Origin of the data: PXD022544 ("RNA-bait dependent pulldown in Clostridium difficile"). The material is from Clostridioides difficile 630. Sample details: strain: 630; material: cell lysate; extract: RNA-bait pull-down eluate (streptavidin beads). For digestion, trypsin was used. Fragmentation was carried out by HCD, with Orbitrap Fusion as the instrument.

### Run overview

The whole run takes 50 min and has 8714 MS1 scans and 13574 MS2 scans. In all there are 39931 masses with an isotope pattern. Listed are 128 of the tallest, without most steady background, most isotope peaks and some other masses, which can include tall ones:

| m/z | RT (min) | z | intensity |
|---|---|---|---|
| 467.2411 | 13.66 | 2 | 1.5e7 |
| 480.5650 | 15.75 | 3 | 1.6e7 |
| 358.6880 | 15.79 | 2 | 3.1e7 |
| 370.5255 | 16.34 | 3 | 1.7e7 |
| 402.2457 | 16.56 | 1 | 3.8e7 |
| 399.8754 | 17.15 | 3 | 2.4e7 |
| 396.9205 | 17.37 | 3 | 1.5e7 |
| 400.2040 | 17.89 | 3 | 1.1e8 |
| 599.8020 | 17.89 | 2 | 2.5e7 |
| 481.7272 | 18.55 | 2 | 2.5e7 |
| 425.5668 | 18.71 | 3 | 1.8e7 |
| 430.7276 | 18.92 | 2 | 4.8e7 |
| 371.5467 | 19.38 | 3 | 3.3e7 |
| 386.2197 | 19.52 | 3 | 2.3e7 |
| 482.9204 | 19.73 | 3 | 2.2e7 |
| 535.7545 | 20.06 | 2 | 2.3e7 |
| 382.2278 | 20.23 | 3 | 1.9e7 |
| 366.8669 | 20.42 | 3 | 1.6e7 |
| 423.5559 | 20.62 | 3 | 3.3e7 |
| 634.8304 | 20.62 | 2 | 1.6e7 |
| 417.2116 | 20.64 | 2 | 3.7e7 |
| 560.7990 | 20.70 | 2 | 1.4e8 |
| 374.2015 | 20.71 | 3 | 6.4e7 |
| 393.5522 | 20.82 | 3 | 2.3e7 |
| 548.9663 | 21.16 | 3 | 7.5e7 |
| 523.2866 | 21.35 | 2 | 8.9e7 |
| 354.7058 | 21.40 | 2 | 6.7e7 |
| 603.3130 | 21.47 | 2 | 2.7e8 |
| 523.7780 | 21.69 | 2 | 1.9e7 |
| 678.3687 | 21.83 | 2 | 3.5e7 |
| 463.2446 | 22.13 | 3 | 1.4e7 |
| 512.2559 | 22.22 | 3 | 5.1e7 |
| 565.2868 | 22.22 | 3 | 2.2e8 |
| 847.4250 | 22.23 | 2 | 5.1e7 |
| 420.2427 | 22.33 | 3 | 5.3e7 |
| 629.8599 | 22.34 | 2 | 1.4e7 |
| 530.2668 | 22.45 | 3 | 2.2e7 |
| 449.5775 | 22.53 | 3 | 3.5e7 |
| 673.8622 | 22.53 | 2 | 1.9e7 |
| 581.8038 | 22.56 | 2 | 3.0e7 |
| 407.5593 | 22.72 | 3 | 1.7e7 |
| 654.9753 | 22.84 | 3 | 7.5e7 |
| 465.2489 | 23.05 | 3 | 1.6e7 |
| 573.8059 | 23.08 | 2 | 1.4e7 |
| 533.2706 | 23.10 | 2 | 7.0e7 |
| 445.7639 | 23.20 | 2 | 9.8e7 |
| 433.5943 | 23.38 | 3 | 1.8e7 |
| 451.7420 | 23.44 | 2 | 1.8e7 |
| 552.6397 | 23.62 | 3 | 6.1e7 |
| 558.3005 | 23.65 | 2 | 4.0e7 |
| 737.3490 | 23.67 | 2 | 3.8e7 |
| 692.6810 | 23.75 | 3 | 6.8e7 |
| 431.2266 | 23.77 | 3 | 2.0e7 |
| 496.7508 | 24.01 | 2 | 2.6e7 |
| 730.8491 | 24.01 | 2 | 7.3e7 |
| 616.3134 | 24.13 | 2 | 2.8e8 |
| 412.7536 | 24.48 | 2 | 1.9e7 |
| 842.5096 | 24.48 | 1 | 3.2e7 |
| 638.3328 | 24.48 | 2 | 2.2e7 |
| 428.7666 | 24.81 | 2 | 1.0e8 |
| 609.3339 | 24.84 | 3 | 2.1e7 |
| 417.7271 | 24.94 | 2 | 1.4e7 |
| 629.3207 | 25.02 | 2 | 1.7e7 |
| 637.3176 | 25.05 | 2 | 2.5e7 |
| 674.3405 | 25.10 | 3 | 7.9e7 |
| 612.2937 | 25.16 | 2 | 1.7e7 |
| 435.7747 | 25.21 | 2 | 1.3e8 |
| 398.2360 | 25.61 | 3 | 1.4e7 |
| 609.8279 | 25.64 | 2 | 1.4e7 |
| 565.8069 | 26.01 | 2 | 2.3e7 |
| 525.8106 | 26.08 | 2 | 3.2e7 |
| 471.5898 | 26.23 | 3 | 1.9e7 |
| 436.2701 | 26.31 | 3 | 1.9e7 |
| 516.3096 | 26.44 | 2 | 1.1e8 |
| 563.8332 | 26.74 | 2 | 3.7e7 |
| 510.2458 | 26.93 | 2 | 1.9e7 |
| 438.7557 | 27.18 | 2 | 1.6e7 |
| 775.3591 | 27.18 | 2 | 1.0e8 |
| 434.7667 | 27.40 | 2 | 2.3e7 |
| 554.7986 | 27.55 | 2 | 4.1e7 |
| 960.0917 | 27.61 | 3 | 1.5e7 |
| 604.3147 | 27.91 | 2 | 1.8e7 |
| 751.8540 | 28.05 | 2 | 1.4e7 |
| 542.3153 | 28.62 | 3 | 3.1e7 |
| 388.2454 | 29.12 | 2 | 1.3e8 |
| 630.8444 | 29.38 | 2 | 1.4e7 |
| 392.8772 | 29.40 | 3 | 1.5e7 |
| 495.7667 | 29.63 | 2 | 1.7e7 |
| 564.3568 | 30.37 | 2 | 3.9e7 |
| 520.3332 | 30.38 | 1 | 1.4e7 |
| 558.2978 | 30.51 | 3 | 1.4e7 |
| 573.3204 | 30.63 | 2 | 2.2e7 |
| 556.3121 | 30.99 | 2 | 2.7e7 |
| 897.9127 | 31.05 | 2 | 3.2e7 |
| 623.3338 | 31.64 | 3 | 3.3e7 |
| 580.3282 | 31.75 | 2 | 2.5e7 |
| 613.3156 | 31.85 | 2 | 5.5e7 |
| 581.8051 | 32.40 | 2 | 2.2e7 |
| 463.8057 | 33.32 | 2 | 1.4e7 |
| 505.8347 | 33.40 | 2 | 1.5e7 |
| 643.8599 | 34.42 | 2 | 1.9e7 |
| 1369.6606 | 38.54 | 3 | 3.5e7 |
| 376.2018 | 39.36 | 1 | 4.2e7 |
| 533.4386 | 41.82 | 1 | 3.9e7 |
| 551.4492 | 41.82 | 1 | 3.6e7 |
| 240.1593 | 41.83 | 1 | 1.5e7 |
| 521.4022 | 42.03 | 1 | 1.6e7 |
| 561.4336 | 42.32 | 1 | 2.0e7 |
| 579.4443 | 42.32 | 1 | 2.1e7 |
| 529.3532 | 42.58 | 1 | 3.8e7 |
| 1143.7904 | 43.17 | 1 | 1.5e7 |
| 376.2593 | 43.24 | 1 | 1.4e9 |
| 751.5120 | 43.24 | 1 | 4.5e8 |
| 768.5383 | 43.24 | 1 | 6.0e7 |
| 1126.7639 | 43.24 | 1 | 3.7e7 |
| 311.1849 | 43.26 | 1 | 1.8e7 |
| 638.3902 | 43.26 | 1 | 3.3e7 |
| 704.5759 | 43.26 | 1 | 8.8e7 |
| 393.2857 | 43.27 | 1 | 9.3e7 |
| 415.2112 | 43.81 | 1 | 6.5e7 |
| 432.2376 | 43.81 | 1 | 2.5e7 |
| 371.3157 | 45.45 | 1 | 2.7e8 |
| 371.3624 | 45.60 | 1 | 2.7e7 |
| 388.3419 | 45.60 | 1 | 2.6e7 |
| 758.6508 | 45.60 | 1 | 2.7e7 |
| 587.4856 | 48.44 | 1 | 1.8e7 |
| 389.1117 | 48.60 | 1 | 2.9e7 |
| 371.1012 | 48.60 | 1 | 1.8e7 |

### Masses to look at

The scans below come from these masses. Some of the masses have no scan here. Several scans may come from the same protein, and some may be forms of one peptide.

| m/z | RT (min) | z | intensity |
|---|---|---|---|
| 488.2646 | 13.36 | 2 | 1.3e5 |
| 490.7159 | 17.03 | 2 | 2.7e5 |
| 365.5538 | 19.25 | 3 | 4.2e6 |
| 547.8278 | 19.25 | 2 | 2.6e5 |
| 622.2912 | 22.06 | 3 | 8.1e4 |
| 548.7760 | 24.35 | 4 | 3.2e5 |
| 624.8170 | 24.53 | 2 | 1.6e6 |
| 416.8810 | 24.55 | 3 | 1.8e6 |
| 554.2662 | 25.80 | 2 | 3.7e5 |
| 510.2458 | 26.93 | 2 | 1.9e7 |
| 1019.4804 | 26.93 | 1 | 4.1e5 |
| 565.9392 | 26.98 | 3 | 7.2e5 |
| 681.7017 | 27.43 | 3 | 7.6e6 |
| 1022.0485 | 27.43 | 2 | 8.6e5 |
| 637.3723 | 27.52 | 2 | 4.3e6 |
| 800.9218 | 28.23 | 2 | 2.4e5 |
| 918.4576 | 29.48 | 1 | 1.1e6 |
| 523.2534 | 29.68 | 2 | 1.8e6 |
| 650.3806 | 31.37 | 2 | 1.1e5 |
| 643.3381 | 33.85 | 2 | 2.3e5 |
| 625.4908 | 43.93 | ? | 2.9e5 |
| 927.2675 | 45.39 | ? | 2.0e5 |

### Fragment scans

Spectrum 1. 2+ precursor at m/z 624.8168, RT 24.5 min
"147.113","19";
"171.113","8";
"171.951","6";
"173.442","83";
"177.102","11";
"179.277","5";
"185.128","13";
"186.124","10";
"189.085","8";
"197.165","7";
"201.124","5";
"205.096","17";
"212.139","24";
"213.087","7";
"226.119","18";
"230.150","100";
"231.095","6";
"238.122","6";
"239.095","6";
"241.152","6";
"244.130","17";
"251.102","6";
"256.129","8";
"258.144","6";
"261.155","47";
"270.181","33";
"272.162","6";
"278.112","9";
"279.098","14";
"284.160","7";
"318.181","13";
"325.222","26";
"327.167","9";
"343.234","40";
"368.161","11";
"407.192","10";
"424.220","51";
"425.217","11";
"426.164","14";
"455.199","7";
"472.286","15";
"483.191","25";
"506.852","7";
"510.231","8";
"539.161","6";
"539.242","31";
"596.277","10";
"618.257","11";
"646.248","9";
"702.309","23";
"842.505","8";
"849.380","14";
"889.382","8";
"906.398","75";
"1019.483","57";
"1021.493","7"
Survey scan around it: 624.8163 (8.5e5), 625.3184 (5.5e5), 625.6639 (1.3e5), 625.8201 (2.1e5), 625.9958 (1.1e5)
Peptide matches:
* TKIGFYDYNK [0.99]
Annotation: 147.113: y1 | 261.155: y2 | 424.220: y3 | 539.242: y4 | 702.309: y5 | 849.380: y6 | 906.398: y7 | 1019.483: y8 | 230.150: b2 | 343.234: b3 | 244.130: y2-NH3 | 407.192: y3-NH3 | 212.139: b2-H2O | 325.222: b3-H2O | 171.113: IG internal | 177.102: GF-CO internal | 205.096: GF internal | 251.102: YD-CO internal | 278.112: YN internal | 279.098: YD internal | 318.181: IGF internal | 368.161: GFY internal | 426.164: FYD internal | 483.191: GFYD internal

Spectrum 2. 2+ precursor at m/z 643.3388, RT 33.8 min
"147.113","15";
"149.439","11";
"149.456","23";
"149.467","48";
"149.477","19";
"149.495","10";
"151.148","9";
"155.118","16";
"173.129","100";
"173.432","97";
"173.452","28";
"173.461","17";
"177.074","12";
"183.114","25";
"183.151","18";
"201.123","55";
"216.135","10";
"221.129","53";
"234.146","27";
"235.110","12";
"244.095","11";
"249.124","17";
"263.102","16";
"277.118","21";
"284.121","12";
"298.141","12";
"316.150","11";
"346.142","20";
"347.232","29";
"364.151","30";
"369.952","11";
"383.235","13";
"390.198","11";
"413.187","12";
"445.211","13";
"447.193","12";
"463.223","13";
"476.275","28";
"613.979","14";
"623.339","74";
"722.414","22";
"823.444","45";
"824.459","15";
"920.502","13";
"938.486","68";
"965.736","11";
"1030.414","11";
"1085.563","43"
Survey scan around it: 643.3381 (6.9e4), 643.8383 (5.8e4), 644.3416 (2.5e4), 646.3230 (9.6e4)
Peptide matches:
* VTFDTVFELSK [0.99]
Annotation: 147.113: y1 | 234.146: y2 | 347.232: y3 | 476.275: y4 | 623.339: y5 | 722.414: y6 | 823.444: y7 | 938.486: y8 | 1085.563: y9 | 201.123: b2 | 463.223: b4 | 216.135: y2-H2O | 183.114: b2-H2O | 445.211: b4-H2O | 173.129: a2 | 221.129: TF-CO internal | 235.110: FD-CO internal | 249.124: TF internal | 263.102: FD internal | 277.118: FE internal | 298.141: DTV-H2O internal | 316.150: DTV internal | 346.142: TFD-H2O internal | 364.151: TFD internal

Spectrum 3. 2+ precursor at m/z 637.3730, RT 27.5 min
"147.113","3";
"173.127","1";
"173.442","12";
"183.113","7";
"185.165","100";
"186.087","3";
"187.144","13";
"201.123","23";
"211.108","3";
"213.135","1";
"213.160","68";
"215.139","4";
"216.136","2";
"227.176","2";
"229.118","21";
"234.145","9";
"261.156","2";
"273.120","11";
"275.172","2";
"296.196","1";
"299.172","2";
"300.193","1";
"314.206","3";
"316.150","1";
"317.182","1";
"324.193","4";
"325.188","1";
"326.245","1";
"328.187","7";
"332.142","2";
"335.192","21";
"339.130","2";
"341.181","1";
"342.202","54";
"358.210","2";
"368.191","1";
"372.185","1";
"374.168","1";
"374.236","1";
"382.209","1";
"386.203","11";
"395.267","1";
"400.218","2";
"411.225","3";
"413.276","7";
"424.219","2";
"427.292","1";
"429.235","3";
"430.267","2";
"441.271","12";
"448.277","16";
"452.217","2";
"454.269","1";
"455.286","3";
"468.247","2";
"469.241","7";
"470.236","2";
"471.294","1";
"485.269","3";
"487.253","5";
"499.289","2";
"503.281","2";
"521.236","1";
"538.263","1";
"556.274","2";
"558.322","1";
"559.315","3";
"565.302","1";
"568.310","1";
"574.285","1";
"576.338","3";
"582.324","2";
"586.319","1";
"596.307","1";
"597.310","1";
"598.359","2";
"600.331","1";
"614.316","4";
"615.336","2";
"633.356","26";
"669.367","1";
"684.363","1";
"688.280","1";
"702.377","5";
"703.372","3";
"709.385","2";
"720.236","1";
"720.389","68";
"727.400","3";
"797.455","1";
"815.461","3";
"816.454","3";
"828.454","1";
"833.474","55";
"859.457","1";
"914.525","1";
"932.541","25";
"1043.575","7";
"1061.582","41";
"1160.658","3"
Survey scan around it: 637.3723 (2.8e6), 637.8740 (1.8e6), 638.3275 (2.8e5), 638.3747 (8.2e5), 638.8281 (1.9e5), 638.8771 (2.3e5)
Peptide matches:
* LVEVISGQLTSK [0.99]
Annotation: 147.113: y1 | 234.145: y2 | 335.192: y3 | 448.277: y4 | 576.338: y5 | 633.356: y6 | 317.182: y6 2+ | 720.389: y7 | 833.474: y8 | 932.541: y9 | 1061.582: y10 | 1160.658: y11 | 213.160: b2 | 342.202: b3 | 441.271: b4 | 216.136: y2-H2O | 430.267: y4-H2O | 558.322: y5-H2O | 702.377: y7-H2O | 815.461: y8-H2O | 816.454: y8-NH3 | 914.525: y9-H2O | 1043.575: y10-H2O | 324.193: b3-H2O | 185.165: a2 | 314.206: a3 | 413.276: a4 | 173.127: IS-CO internal | 183.113: IS-H2O internal | 186.087: GQ internal | 187.144: LT-CO internal | 201.123: IS internal | 211.108: VE-H2O internal | 215.139: LT internal | 229.118: VE internal | 273.120: SGQ internal | 299.172: GQL internal | 300.193: VIS internal | 328.187: VEV internal | 386.203: ISGQ internal | 400.218: GQLT internal | 429.235: EVIS internal

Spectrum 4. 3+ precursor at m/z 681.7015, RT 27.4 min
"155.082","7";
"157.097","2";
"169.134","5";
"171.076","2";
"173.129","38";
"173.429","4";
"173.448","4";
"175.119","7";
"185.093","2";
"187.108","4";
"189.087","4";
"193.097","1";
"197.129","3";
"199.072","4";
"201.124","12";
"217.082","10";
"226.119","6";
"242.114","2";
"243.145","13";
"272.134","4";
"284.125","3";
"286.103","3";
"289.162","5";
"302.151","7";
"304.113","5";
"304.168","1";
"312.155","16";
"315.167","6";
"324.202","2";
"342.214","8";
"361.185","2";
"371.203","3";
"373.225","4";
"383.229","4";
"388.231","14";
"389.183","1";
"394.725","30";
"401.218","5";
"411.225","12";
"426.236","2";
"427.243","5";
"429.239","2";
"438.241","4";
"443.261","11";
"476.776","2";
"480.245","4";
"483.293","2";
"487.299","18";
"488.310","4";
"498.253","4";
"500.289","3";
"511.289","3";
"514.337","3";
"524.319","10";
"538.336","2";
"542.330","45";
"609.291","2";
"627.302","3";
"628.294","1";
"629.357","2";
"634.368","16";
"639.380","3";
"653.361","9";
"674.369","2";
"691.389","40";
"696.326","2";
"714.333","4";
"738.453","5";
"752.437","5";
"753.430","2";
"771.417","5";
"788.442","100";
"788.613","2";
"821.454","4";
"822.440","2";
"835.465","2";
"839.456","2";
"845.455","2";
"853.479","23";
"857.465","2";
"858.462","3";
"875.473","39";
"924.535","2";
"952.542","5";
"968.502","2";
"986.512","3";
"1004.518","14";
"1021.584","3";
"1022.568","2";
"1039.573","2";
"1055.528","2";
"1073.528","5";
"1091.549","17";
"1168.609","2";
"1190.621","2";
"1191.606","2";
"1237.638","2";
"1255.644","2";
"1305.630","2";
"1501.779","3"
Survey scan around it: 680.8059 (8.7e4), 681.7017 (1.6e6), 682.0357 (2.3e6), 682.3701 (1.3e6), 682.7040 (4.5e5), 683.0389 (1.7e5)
Peptide matches:
* SINKVPVDVSESPGFVVNR [0.99]
Annotation: 175.119: y1 | 289.162: y2 | 388.231: y3 | 487.299: y4 | 634.368: y5 | 691.389: y6 | 788.442: y7 | 394.725: y7 2+ | 875.473: y8 | 438.241: y8 2+ | 1004.518: y9 | 1091.549: y10 | 1190.621: y11 | 1501.779: y14 | 201.124: b2 | 315.167: b3 | 443.261: b4 | 542.330: b5 | 639.380: b6 | 738.453: b7 | 853.479: b8 | 427.243: b8 2+ | 952.542: b9 | 476.776: b9 2+ | 1039.573: b10 | 1255.644: b12 | 272.134: y2-NH3 | 371.203: y3-NH3 | 674.369: y6-NH3 | 771.417: y7-NH3 | 857.465: y8-H2O | 429.239: y8-H2O 2+ | 986.512: y9-H2O | 426.236: b4-NH3 | 524.319: b5-H2O | 835.465: b8-H2O | 511.289: b10-H2O 2+ | 1237.638: b12-H2O | 173.129: a2 | 514.337: a5 | 155.082: PG internal | 157.097: SP-CO internal | 169.134: VP-CO internal | 185.093: SP internal | 187.108: VS internal | 189.087: SE-CO internal | 197.129: VP internal | 199.072: SE-H2O internal | 217.082: SE internal | 242.114: SPG internal | 243.145: NK internal | 286.103: SES-H2O internal | 302.151: PGF internal | 304.113: SES internal | 304.168: GFV internal | 312.155: PVD internal | 342.214: NKV internal | 389.183: SPGF internal | 401.218: PGFV internal | 411.225: VPVD internal | 498.253: PVDVS internal | 500.289: PGFVV internal | 627.302: PVDVSE internal

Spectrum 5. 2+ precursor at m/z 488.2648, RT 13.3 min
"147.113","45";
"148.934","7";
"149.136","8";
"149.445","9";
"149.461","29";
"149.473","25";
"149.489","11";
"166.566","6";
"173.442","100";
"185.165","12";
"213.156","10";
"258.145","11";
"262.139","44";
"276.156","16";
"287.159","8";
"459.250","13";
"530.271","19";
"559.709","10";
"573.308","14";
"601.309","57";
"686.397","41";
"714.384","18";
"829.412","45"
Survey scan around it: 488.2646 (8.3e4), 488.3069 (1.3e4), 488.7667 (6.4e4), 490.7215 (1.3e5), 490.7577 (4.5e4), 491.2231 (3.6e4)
Peptide matches:
* SRTQGAIDK [0.75]
Annotation: 147.113: y1 | 262.139: y2 | 530.271: b5 | 601.309: b6 | 714.384: b7 | 829.412: b8 | 573.308: a6 | 686.397: a7

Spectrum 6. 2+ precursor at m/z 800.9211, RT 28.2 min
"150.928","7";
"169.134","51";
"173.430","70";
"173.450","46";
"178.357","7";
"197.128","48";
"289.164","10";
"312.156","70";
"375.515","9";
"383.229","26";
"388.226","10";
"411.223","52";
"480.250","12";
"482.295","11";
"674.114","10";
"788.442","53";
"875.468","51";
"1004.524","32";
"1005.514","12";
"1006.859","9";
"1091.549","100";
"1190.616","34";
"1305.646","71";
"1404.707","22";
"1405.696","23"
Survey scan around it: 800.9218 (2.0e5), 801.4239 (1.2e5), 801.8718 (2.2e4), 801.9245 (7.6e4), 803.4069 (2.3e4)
Against scan 4, this peptide measures about 442.26 Da lighter. Shared peaks include that scan's y2, y3, y7, y8, y9, y10 and y11. Shifted by that mass: that scan's b6 to 197.128 (b2 here), b8 to 411.223 (b4 here).
Peptide matches:
* VPVDVSESPGFVVNR [0.99]
Annotation: 289.164: y2 | 388.226: y3 | 788.442: y7 | 875.468: y8 | 1004.524: y9 | 1091.549: y10 | 1190.616: y11 | 1305.646: y12 | 1404.707: y13 | 197.128: b2 | 411.223: b4 | 169.134: a2 | 383.229: a4 | 312.156: PVD internal

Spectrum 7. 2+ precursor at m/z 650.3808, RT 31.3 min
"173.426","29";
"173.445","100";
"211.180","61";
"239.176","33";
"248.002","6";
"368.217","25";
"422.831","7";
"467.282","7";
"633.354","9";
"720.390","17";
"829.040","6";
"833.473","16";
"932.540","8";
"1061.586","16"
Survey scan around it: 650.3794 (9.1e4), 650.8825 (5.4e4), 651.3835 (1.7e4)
Peptide matches:
* [Delta:H(2)C(2)]-LVEVISGQLTSK [0.40]
Annotation: 633.354: y6 | 720.390: y7 | 833.473: y8 | 932.540: y9 | 1061.586: y10 | 239.176: b2 | 368.217: b3 | 467.282: b4 | 211.180: a2

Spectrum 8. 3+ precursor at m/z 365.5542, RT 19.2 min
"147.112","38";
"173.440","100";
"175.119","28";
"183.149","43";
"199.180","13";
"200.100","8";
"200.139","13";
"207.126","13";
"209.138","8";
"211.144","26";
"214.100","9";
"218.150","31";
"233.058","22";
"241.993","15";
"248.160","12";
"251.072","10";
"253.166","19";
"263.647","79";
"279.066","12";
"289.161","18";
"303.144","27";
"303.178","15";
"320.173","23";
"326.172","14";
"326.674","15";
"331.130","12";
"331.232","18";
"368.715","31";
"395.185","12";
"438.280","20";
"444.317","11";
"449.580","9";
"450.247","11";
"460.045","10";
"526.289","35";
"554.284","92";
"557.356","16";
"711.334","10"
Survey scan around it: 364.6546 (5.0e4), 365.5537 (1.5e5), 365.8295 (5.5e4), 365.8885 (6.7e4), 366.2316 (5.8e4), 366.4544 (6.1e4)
Peptide matches:
* YRPHPLLAK [0.99]
Annotation: 147.112: y1 | 218.150: y2 | 331.232: y3 | 444.317: y4 | 320.173: b2 | 554.284: b4 | 326.172: b5 2+ | 200.139: y2-H2O | 303.144: b2-NH3 | 526.289: a4

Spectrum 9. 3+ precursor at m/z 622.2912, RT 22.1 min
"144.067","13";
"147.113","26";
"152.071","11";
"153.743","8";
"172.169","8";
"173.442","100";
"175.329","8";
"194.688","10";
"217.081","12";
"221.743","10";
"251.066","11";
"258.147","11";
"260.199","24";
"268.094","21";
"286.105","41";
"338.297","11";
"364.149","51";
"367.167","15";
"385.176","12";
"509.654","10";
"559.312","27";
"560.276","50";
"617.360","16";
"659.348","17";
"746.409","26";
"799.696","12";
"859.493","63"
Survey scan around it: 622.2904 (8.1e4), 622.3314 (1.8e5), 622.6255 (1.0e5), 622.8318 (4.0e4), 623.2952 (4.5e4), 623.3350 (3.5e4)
Peptide matches: no confident match

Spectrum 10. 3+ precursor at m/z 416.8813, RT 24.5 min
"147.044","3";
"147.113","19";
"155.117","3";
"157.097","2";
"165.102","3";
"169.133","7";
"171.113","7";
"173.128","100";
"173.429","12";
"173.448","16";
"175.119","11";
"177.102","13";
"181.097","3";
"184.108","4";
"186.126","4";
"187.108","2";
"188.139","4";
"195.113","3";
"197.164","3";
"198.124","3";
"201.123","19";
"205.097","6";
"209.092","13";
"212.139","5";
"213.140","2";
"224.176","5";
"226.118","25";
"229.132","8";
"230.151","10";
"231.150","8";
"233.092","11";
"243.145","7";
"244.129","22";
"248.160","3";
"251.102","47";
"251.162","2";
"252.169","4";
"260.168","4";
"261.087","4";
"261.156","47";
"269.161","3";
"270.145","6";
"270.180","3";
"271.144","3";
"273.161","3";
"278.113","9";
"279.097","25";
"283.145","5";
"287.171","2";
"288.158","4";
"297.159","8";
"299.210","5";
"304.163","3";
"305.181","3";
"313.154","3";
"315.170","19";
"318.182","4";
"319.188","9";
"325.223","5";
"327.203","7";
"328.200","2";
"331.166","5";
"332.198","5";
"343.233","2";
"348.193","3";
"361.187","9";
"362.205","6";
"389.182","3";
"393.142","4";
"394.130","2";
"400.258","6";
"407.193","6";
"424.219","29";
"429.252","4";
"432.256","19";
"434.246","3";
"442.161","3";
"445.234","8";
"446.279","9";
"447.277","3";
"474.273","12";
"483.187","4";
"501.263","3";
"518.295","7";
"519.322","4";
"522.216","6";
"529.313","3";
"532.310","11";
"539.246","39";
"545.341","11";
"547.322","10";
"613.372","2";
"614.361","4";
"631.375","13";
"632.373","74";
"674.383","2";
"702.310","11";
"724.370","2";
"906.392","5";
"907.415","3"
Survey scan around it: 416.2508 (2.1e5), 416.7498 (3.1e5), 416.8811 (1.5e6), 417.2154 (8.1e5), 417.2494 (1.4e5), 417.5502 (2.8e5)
Same neutral mass as scan 1, at another charge and at about the same time. Shared peaks include scan 1's b2, b3, y1, y2, y3, y4, y5 and y7.
Peptide matches:
* TKIGFYDYNK [0.99]
Annotation: 147.113: y1 | 261.156: y2 | 424.219: y3 | 539.246: y4 | 702.310: y5 | 906.392: y7 | 230.151: b2 | 343.233: b3 | 400.258: b4 | 547.322: b5 | 243.145: y2-H2O | 244.129: y2-NH3 | 407.193: y3-NH3 | 522.216: y4-NH3 | 212.139: b2-H2O | 325.223: b3-H2O | 529.313: b5-H2O | 299.210: KIG internal | 318.182: IGF internal | 393.142: DYN internal | 442.161: YDY internal | 446.279: KIGF internal | 483.187: GFYD internal
Looks chimeric with: SLVGLGGTK/2 at m/z 416.25, with 201.123: b2 | 248.160: y2 | 305.181: y3 | 362.205: y4 | 532.310: y6 | 631.375: y7

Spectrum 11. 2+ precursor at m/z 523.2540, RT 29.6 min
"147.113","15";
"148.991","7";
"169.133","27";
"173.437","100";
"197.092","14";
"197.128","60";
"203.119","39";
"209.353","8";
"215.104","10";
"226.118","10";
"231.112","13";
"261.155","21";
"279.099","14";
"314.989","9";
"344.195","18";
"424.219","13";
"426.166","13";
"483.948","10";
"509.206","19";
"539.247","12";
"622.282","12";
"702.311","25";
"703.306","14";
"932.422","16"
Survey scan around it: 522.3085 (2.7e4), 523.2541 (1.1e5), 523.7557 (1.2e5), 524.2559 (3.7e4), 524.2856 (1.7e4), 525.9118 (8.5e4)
Compared with scan 1, this peptide measures about 203.13 Da lighter. Recurring here: scan 1's y1, y2, y3, y4 and y5.
Peptide matches:
* [Delta:H(2)C(2)]-IGFYDYNK [0.85]
Annotation: 147.113: y1 | 261.155: y2 | 424.219: y3 | 539.247: y4 | 702.311: y5 | 197.128: b2 | 344.195: b3 | 622.282: b5 | 169.133: a2 | 279.099: YD internal | 426.166: FYD internal

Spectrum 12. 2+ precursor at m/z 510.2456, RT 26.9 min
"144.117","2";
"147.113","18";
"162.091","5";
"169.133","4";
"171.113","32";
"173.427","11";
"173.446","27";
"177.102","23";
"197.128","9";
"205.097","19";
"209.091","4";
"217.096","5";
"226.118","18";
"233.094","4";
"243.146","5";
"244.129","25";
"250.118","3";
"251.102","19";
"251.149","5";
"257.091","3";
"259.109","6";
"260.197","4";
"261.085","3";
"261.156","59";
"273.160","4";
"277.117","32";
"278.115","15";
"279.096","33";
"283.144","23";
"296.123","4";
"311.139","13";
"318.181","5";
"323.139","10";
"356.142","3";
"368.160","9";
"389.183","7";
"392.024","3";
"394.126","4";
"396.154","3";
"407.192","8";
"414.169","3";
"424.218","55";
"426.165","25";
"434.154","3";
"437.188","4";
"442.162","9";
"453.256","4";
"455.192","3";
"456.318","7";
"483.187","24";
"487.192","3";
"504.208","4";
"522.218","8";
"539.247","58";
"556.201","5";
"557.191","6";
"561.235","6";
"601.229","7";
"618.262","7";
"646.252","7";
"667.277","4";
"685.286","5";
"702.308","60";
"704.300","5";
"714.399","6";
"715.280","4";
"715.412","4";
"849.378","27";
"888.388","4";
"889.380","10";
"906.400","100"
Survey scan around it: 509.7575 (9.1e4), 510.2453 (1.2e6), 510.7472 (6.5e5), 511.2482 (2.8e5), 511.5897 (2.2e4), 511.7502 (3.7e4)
Relative to scan 11, the neutral mass is about 26.02 Da lighter. The peaks in common include scan 11's y1, y2, y3, y4 and y5. Shifted by that mass: scan 11's b2 to 171.113, b3 to 318.181.
Peptide matches:
* IGFYDYNK [0.99]
Annotation: 147.113: y1 | 261.156: y2 | 424.218: y3 | 539.247: y4 | 702.308: y5 | 849.378: y6 | 906.400: y7 | 171.113: b2 | 318.181: b3 | 243.146: y2-H2O | 244.129: y2-NH3 | 407.192: y3-NH3 | 522.218: y4-NH3 | 685.286: y5-NH3 | 888.388: y7-H2O | 889.380: y7-NH3 | 177.102: GF-CO internal | 205.097: GF internal | 250.118: YN-CO internal | 251.102: YD-CO internal | 278.115: YN internal | 279.096: YD internal | 283.144: FY-CO internal | 311.139: FY internal | 368.160: GFY internal | 426.165: FYD internal | 442.162: YDY internal | 483.187: GFYD internal | 556.201: YDYN internal

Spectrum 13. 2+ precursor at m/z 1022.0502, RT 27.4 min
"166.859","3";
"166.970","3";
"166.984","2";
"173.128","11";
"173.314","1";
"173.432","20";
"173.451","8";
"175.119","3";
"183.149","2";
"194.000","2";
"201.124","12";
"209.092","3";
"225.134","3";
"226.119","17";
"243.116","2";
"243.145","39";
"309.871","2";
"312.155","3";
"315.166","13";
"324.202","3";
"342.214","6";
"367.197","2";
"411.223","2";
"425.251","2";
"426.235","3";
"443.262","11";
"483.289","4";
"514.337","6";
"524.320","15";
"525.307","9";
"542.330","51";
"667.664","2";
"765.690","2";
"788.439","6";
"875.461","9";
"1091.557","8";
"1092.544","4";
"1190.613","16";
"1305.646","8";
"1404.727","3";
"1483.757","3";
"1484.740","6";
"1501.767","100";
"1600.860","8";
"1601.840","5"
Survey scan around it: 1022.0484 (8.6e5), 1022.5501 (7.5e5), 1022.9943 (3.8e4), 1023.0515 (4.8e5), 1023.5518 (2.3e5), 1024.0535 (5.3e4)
Same neutral mass as scan 4, at another charge and at about the same time. The peaks in common include scan 4's b4, b5, y1, y7, y8, y10, y11 and y14.
Peptide matches:
* SINKVPVDVSESPGFVVNR [0.99]
Annotation: 175.119: y1 | 788.439: y7 | 875.461: y8 | 1091.557: y10 | 1190.613: y11 | 1305.646: y12 | 1404.727: y13 | 1501.767: y14 | 1600.860: y15 | 201.124: b2 | 315.166: b3 | 443.262: b4 | 542.330: b5 | 1483.757: y14-H2O | 1484.740: y14-NH3 | 425.251: b4-H2O | 426.235: b4-NH3 | 524.320: b5-H2O | 525.307: b5-NH3 | 173.128: a2 | 514.337: a5 | 243.145: NK internal | 312.155: PVD internal | 342.214: NKV internal | 411.223: VPVD internal

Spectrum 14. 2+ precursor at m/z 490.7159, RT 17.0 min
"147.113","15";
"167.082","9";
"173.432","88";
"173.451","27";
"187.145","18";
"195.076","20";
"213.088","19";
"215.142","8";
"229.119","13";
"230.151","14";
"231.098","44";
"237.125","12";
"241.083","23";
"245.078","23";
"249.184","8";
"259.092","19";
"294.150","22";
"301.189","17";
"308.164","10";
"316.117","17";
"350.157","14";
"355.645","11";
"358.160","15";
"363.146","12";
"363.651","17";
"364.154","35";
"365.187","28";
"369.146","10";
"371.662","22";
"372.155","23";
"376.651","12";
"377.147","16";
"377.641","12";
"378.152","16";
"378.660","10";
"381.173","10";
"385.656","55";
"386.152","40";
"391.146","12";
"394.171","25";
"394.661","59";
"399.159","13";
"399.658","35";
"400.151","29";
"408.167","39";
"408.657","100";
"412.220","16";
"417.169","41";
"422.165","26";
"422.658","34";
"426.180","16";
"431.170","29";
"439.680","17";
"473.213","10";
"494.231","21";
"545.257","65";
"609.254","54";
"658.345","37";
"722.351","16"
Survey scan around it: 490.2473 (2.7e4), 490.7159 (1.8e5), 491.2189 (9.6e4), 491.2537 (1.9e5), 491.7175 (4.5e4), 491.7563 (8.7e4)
Peptide matches:
* EEIDEAM[Oxidation]K [0.99]
Annotation: 147.113: y1 | 294.150: y2 | 365.187: y3 | 494.231: y4 | 609.254: y5 | 722.351: y6 | 259.092: b2 | 230.151: y2-CH4SO | 301.189: y3-CH4SO | 545.257: y5-CH4SO | 658.345: y6-CH4SO | 241.083: b2-H2O | 231.098: a2

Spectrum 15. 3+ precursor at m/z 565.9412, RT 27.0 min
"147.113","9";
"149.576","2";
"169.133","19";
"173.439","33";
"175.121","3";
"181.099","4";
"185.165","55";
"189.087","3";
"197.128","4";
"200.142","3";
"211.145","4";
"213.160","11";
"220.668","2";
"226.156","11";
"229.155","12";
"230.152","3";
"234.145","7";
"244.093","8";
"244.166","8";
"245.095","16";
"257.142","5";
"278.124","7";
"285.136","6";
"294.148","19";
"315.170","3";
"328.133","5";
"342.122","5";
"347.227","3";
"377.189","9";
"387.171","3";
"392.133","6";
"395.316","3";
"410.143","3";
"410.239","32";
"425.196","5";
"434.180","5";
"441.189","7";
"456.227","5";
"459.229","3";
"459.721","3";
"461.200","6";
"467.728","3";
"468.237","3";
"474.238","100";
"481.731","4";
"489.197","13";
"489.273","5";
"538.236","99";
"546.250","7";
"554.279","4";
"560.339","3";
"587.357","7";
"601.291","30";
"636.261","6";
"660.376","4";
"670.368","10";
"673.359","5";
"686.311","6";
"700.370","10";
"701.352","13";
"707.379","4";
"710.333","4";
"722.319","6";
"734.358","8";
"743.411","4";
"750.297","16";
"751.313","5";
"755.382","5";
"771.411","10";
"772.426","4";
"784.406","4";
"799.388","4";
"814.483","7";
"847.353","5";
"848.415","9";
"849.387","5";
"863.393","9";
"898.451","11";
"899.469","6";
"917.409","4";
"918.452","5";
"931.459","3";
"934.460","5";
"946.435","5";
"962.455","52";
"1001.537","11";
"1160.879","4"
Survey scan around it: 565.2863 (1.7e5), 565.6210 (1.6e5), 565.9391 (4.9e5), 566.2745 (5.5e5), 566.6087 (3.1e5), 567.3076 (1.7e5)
Peptide matches:
* VIGM[Oxidation]HFFNPVPM[Dioxidation]MK [0.20]
* VIGM[Oxidation]HFFNPVPMM[Dioxidation]K [0.20]
The peaks do not settle the modification site.
Annotation (top candidate): 147.113: y1 | 441.189: y3 | 538.236: y4 | 734.358: y6 | 213.160: b2 | 554.279: b5 | 701.352: b6 | 848.415: b7 | 962.455: b8 | 481.731: b8 2+ | 185.165: a2 | 934.460: a8 | 342.122: GM[Oxidation]H internal | 392.133: PM[Dioxidation]M internal | 546.250: HFFN internal

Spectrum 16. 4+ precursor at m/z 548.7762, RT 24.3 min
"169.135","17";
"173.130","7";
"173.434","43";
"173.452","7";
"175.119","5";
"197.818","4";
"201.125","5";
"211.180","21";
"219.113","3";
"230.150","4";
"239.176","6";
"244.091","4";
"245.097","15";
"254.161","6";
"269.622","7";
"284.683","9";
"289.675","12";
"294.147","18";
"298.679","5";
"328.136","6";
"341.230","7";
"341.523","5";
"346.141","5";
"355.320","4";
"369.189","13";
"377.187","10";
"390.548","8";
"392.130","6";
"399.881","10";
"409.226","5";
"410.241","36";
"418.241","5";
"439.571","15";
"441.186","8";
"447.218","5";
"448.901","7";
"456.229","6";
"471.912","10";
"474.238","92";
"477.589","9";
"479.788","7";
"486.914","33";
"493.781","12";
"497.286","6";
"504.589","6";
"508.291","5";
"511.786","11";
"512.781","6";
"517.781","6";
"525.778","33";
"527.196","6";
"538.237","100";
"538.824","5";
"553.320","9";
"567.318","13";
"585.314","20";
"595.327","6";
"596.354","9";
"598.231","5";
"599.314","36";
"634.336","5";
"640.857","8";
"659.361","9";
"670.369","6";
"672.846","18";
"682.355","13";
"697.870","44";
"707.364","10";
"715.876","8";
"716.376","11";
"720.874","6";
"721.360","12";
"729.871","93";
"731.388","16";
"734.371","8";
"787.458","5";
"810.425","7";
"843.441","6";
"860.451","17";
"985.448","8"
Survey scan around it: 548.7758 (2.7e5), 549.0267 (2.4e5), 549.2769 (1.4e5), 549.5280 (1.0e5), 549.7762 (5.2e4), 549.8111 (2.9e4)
Peptide matches:
* RPDKVIGM[Oxidation]HFFNPVPMM[Dioxidation]K [0.45]
* RPDKVIGM[Oxidation]HFFNPVPM[Dioxidation]MK [0.40]
The peaks do not settle the modification site.
Annotation (top candidate): 441.186: y3 | 538.237: y4 | 269.622: y4 2+ | 254.161: b2 | 369.189: b3 | 497.286: b4 | 596.354: b5 | 298.679: b5 2+ | 525.778: b9 2+ | 599.314: b10 2+ | 399.881: b10 3+ | 672.846: b11 2+ | 448.901: b11 3+ | 729.871: b12 2+ | 486.914: b12 3+ | 289.675: b5-H2O 2+ | 720.874: b12-H2O 2+ | 721.360: b12-NH3 2+ | 392.130: PMM[Dioxidation] internal

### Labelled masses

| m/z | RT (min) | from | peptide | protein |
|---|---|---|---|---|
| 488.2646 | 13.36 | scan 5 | SRTQGAIDK (uncertain) | hbd, if the peptide is right |
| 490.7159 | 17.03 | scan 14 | EEIDEAM[Oxidation]K | hbd |
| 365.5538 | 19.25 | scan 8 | YRPHPLLAK | a variant or close relative of hbd |
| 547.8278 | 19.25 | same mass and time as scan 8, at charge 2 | YRPHPLLAK | a variant or close relative of hbd |
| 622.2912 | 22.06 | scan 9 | not assigned | - |
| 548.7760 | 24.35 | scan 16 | RPDKVIGM[Oxidation]HFFNPVPMM[Dioxidation]K (site uncertain) | hbd |
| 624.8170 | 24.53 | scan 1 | TKIGFYDYNK | hbd |
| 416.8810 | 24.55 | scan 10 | TKIGFYDYNK | hbd |
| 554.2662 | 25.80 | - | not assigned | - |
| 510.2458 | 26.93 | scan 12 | IGFYDYNK | hbd |
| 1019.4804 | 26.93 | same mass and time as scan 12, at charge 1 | IGFYDYNK | hbd |
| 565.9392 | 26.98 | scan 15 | VIGM[Oxidation]HFFNPVPM[Dioxidation]MK (only a guess) | hbd, if the peptide is right |
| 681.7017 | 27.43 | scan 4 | SINKVPVDVSESPGFVVNR | hbd |
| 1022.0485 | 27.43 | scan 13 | SINKVPVDVSESPGFVVNR | hbd |
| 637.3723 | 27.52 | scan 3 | LVEVISGQLTSK | hbd |
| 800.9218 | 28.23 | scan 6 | VPVDVSESPGFVVNR | hbd |
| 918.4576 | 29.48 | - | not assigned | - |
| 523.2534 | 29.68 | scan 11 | [Delta:H(2)C(2)]-IGFYDYNK | hbd |
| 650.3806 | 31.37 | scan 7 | [Delta:H(2)C(2)]-LVEVISGQLTSK (only a guess) | hbd, if the peptide is right |
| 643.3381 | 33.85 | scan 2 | VTFDTVFELSK | hbd |
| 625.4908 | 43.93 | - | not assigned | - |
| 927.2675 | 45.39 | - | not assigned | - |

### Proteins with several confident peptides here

- Scans 1, 2, 3, 4, 6, 8, 10, 11, 12, 13, 14 and 16: 9 peptides of 3-hydroxybutyryl-CoA dehydrogenase (hbd, P45364) or of its close relatives. Scans 5, 7 and 15 may belong here too.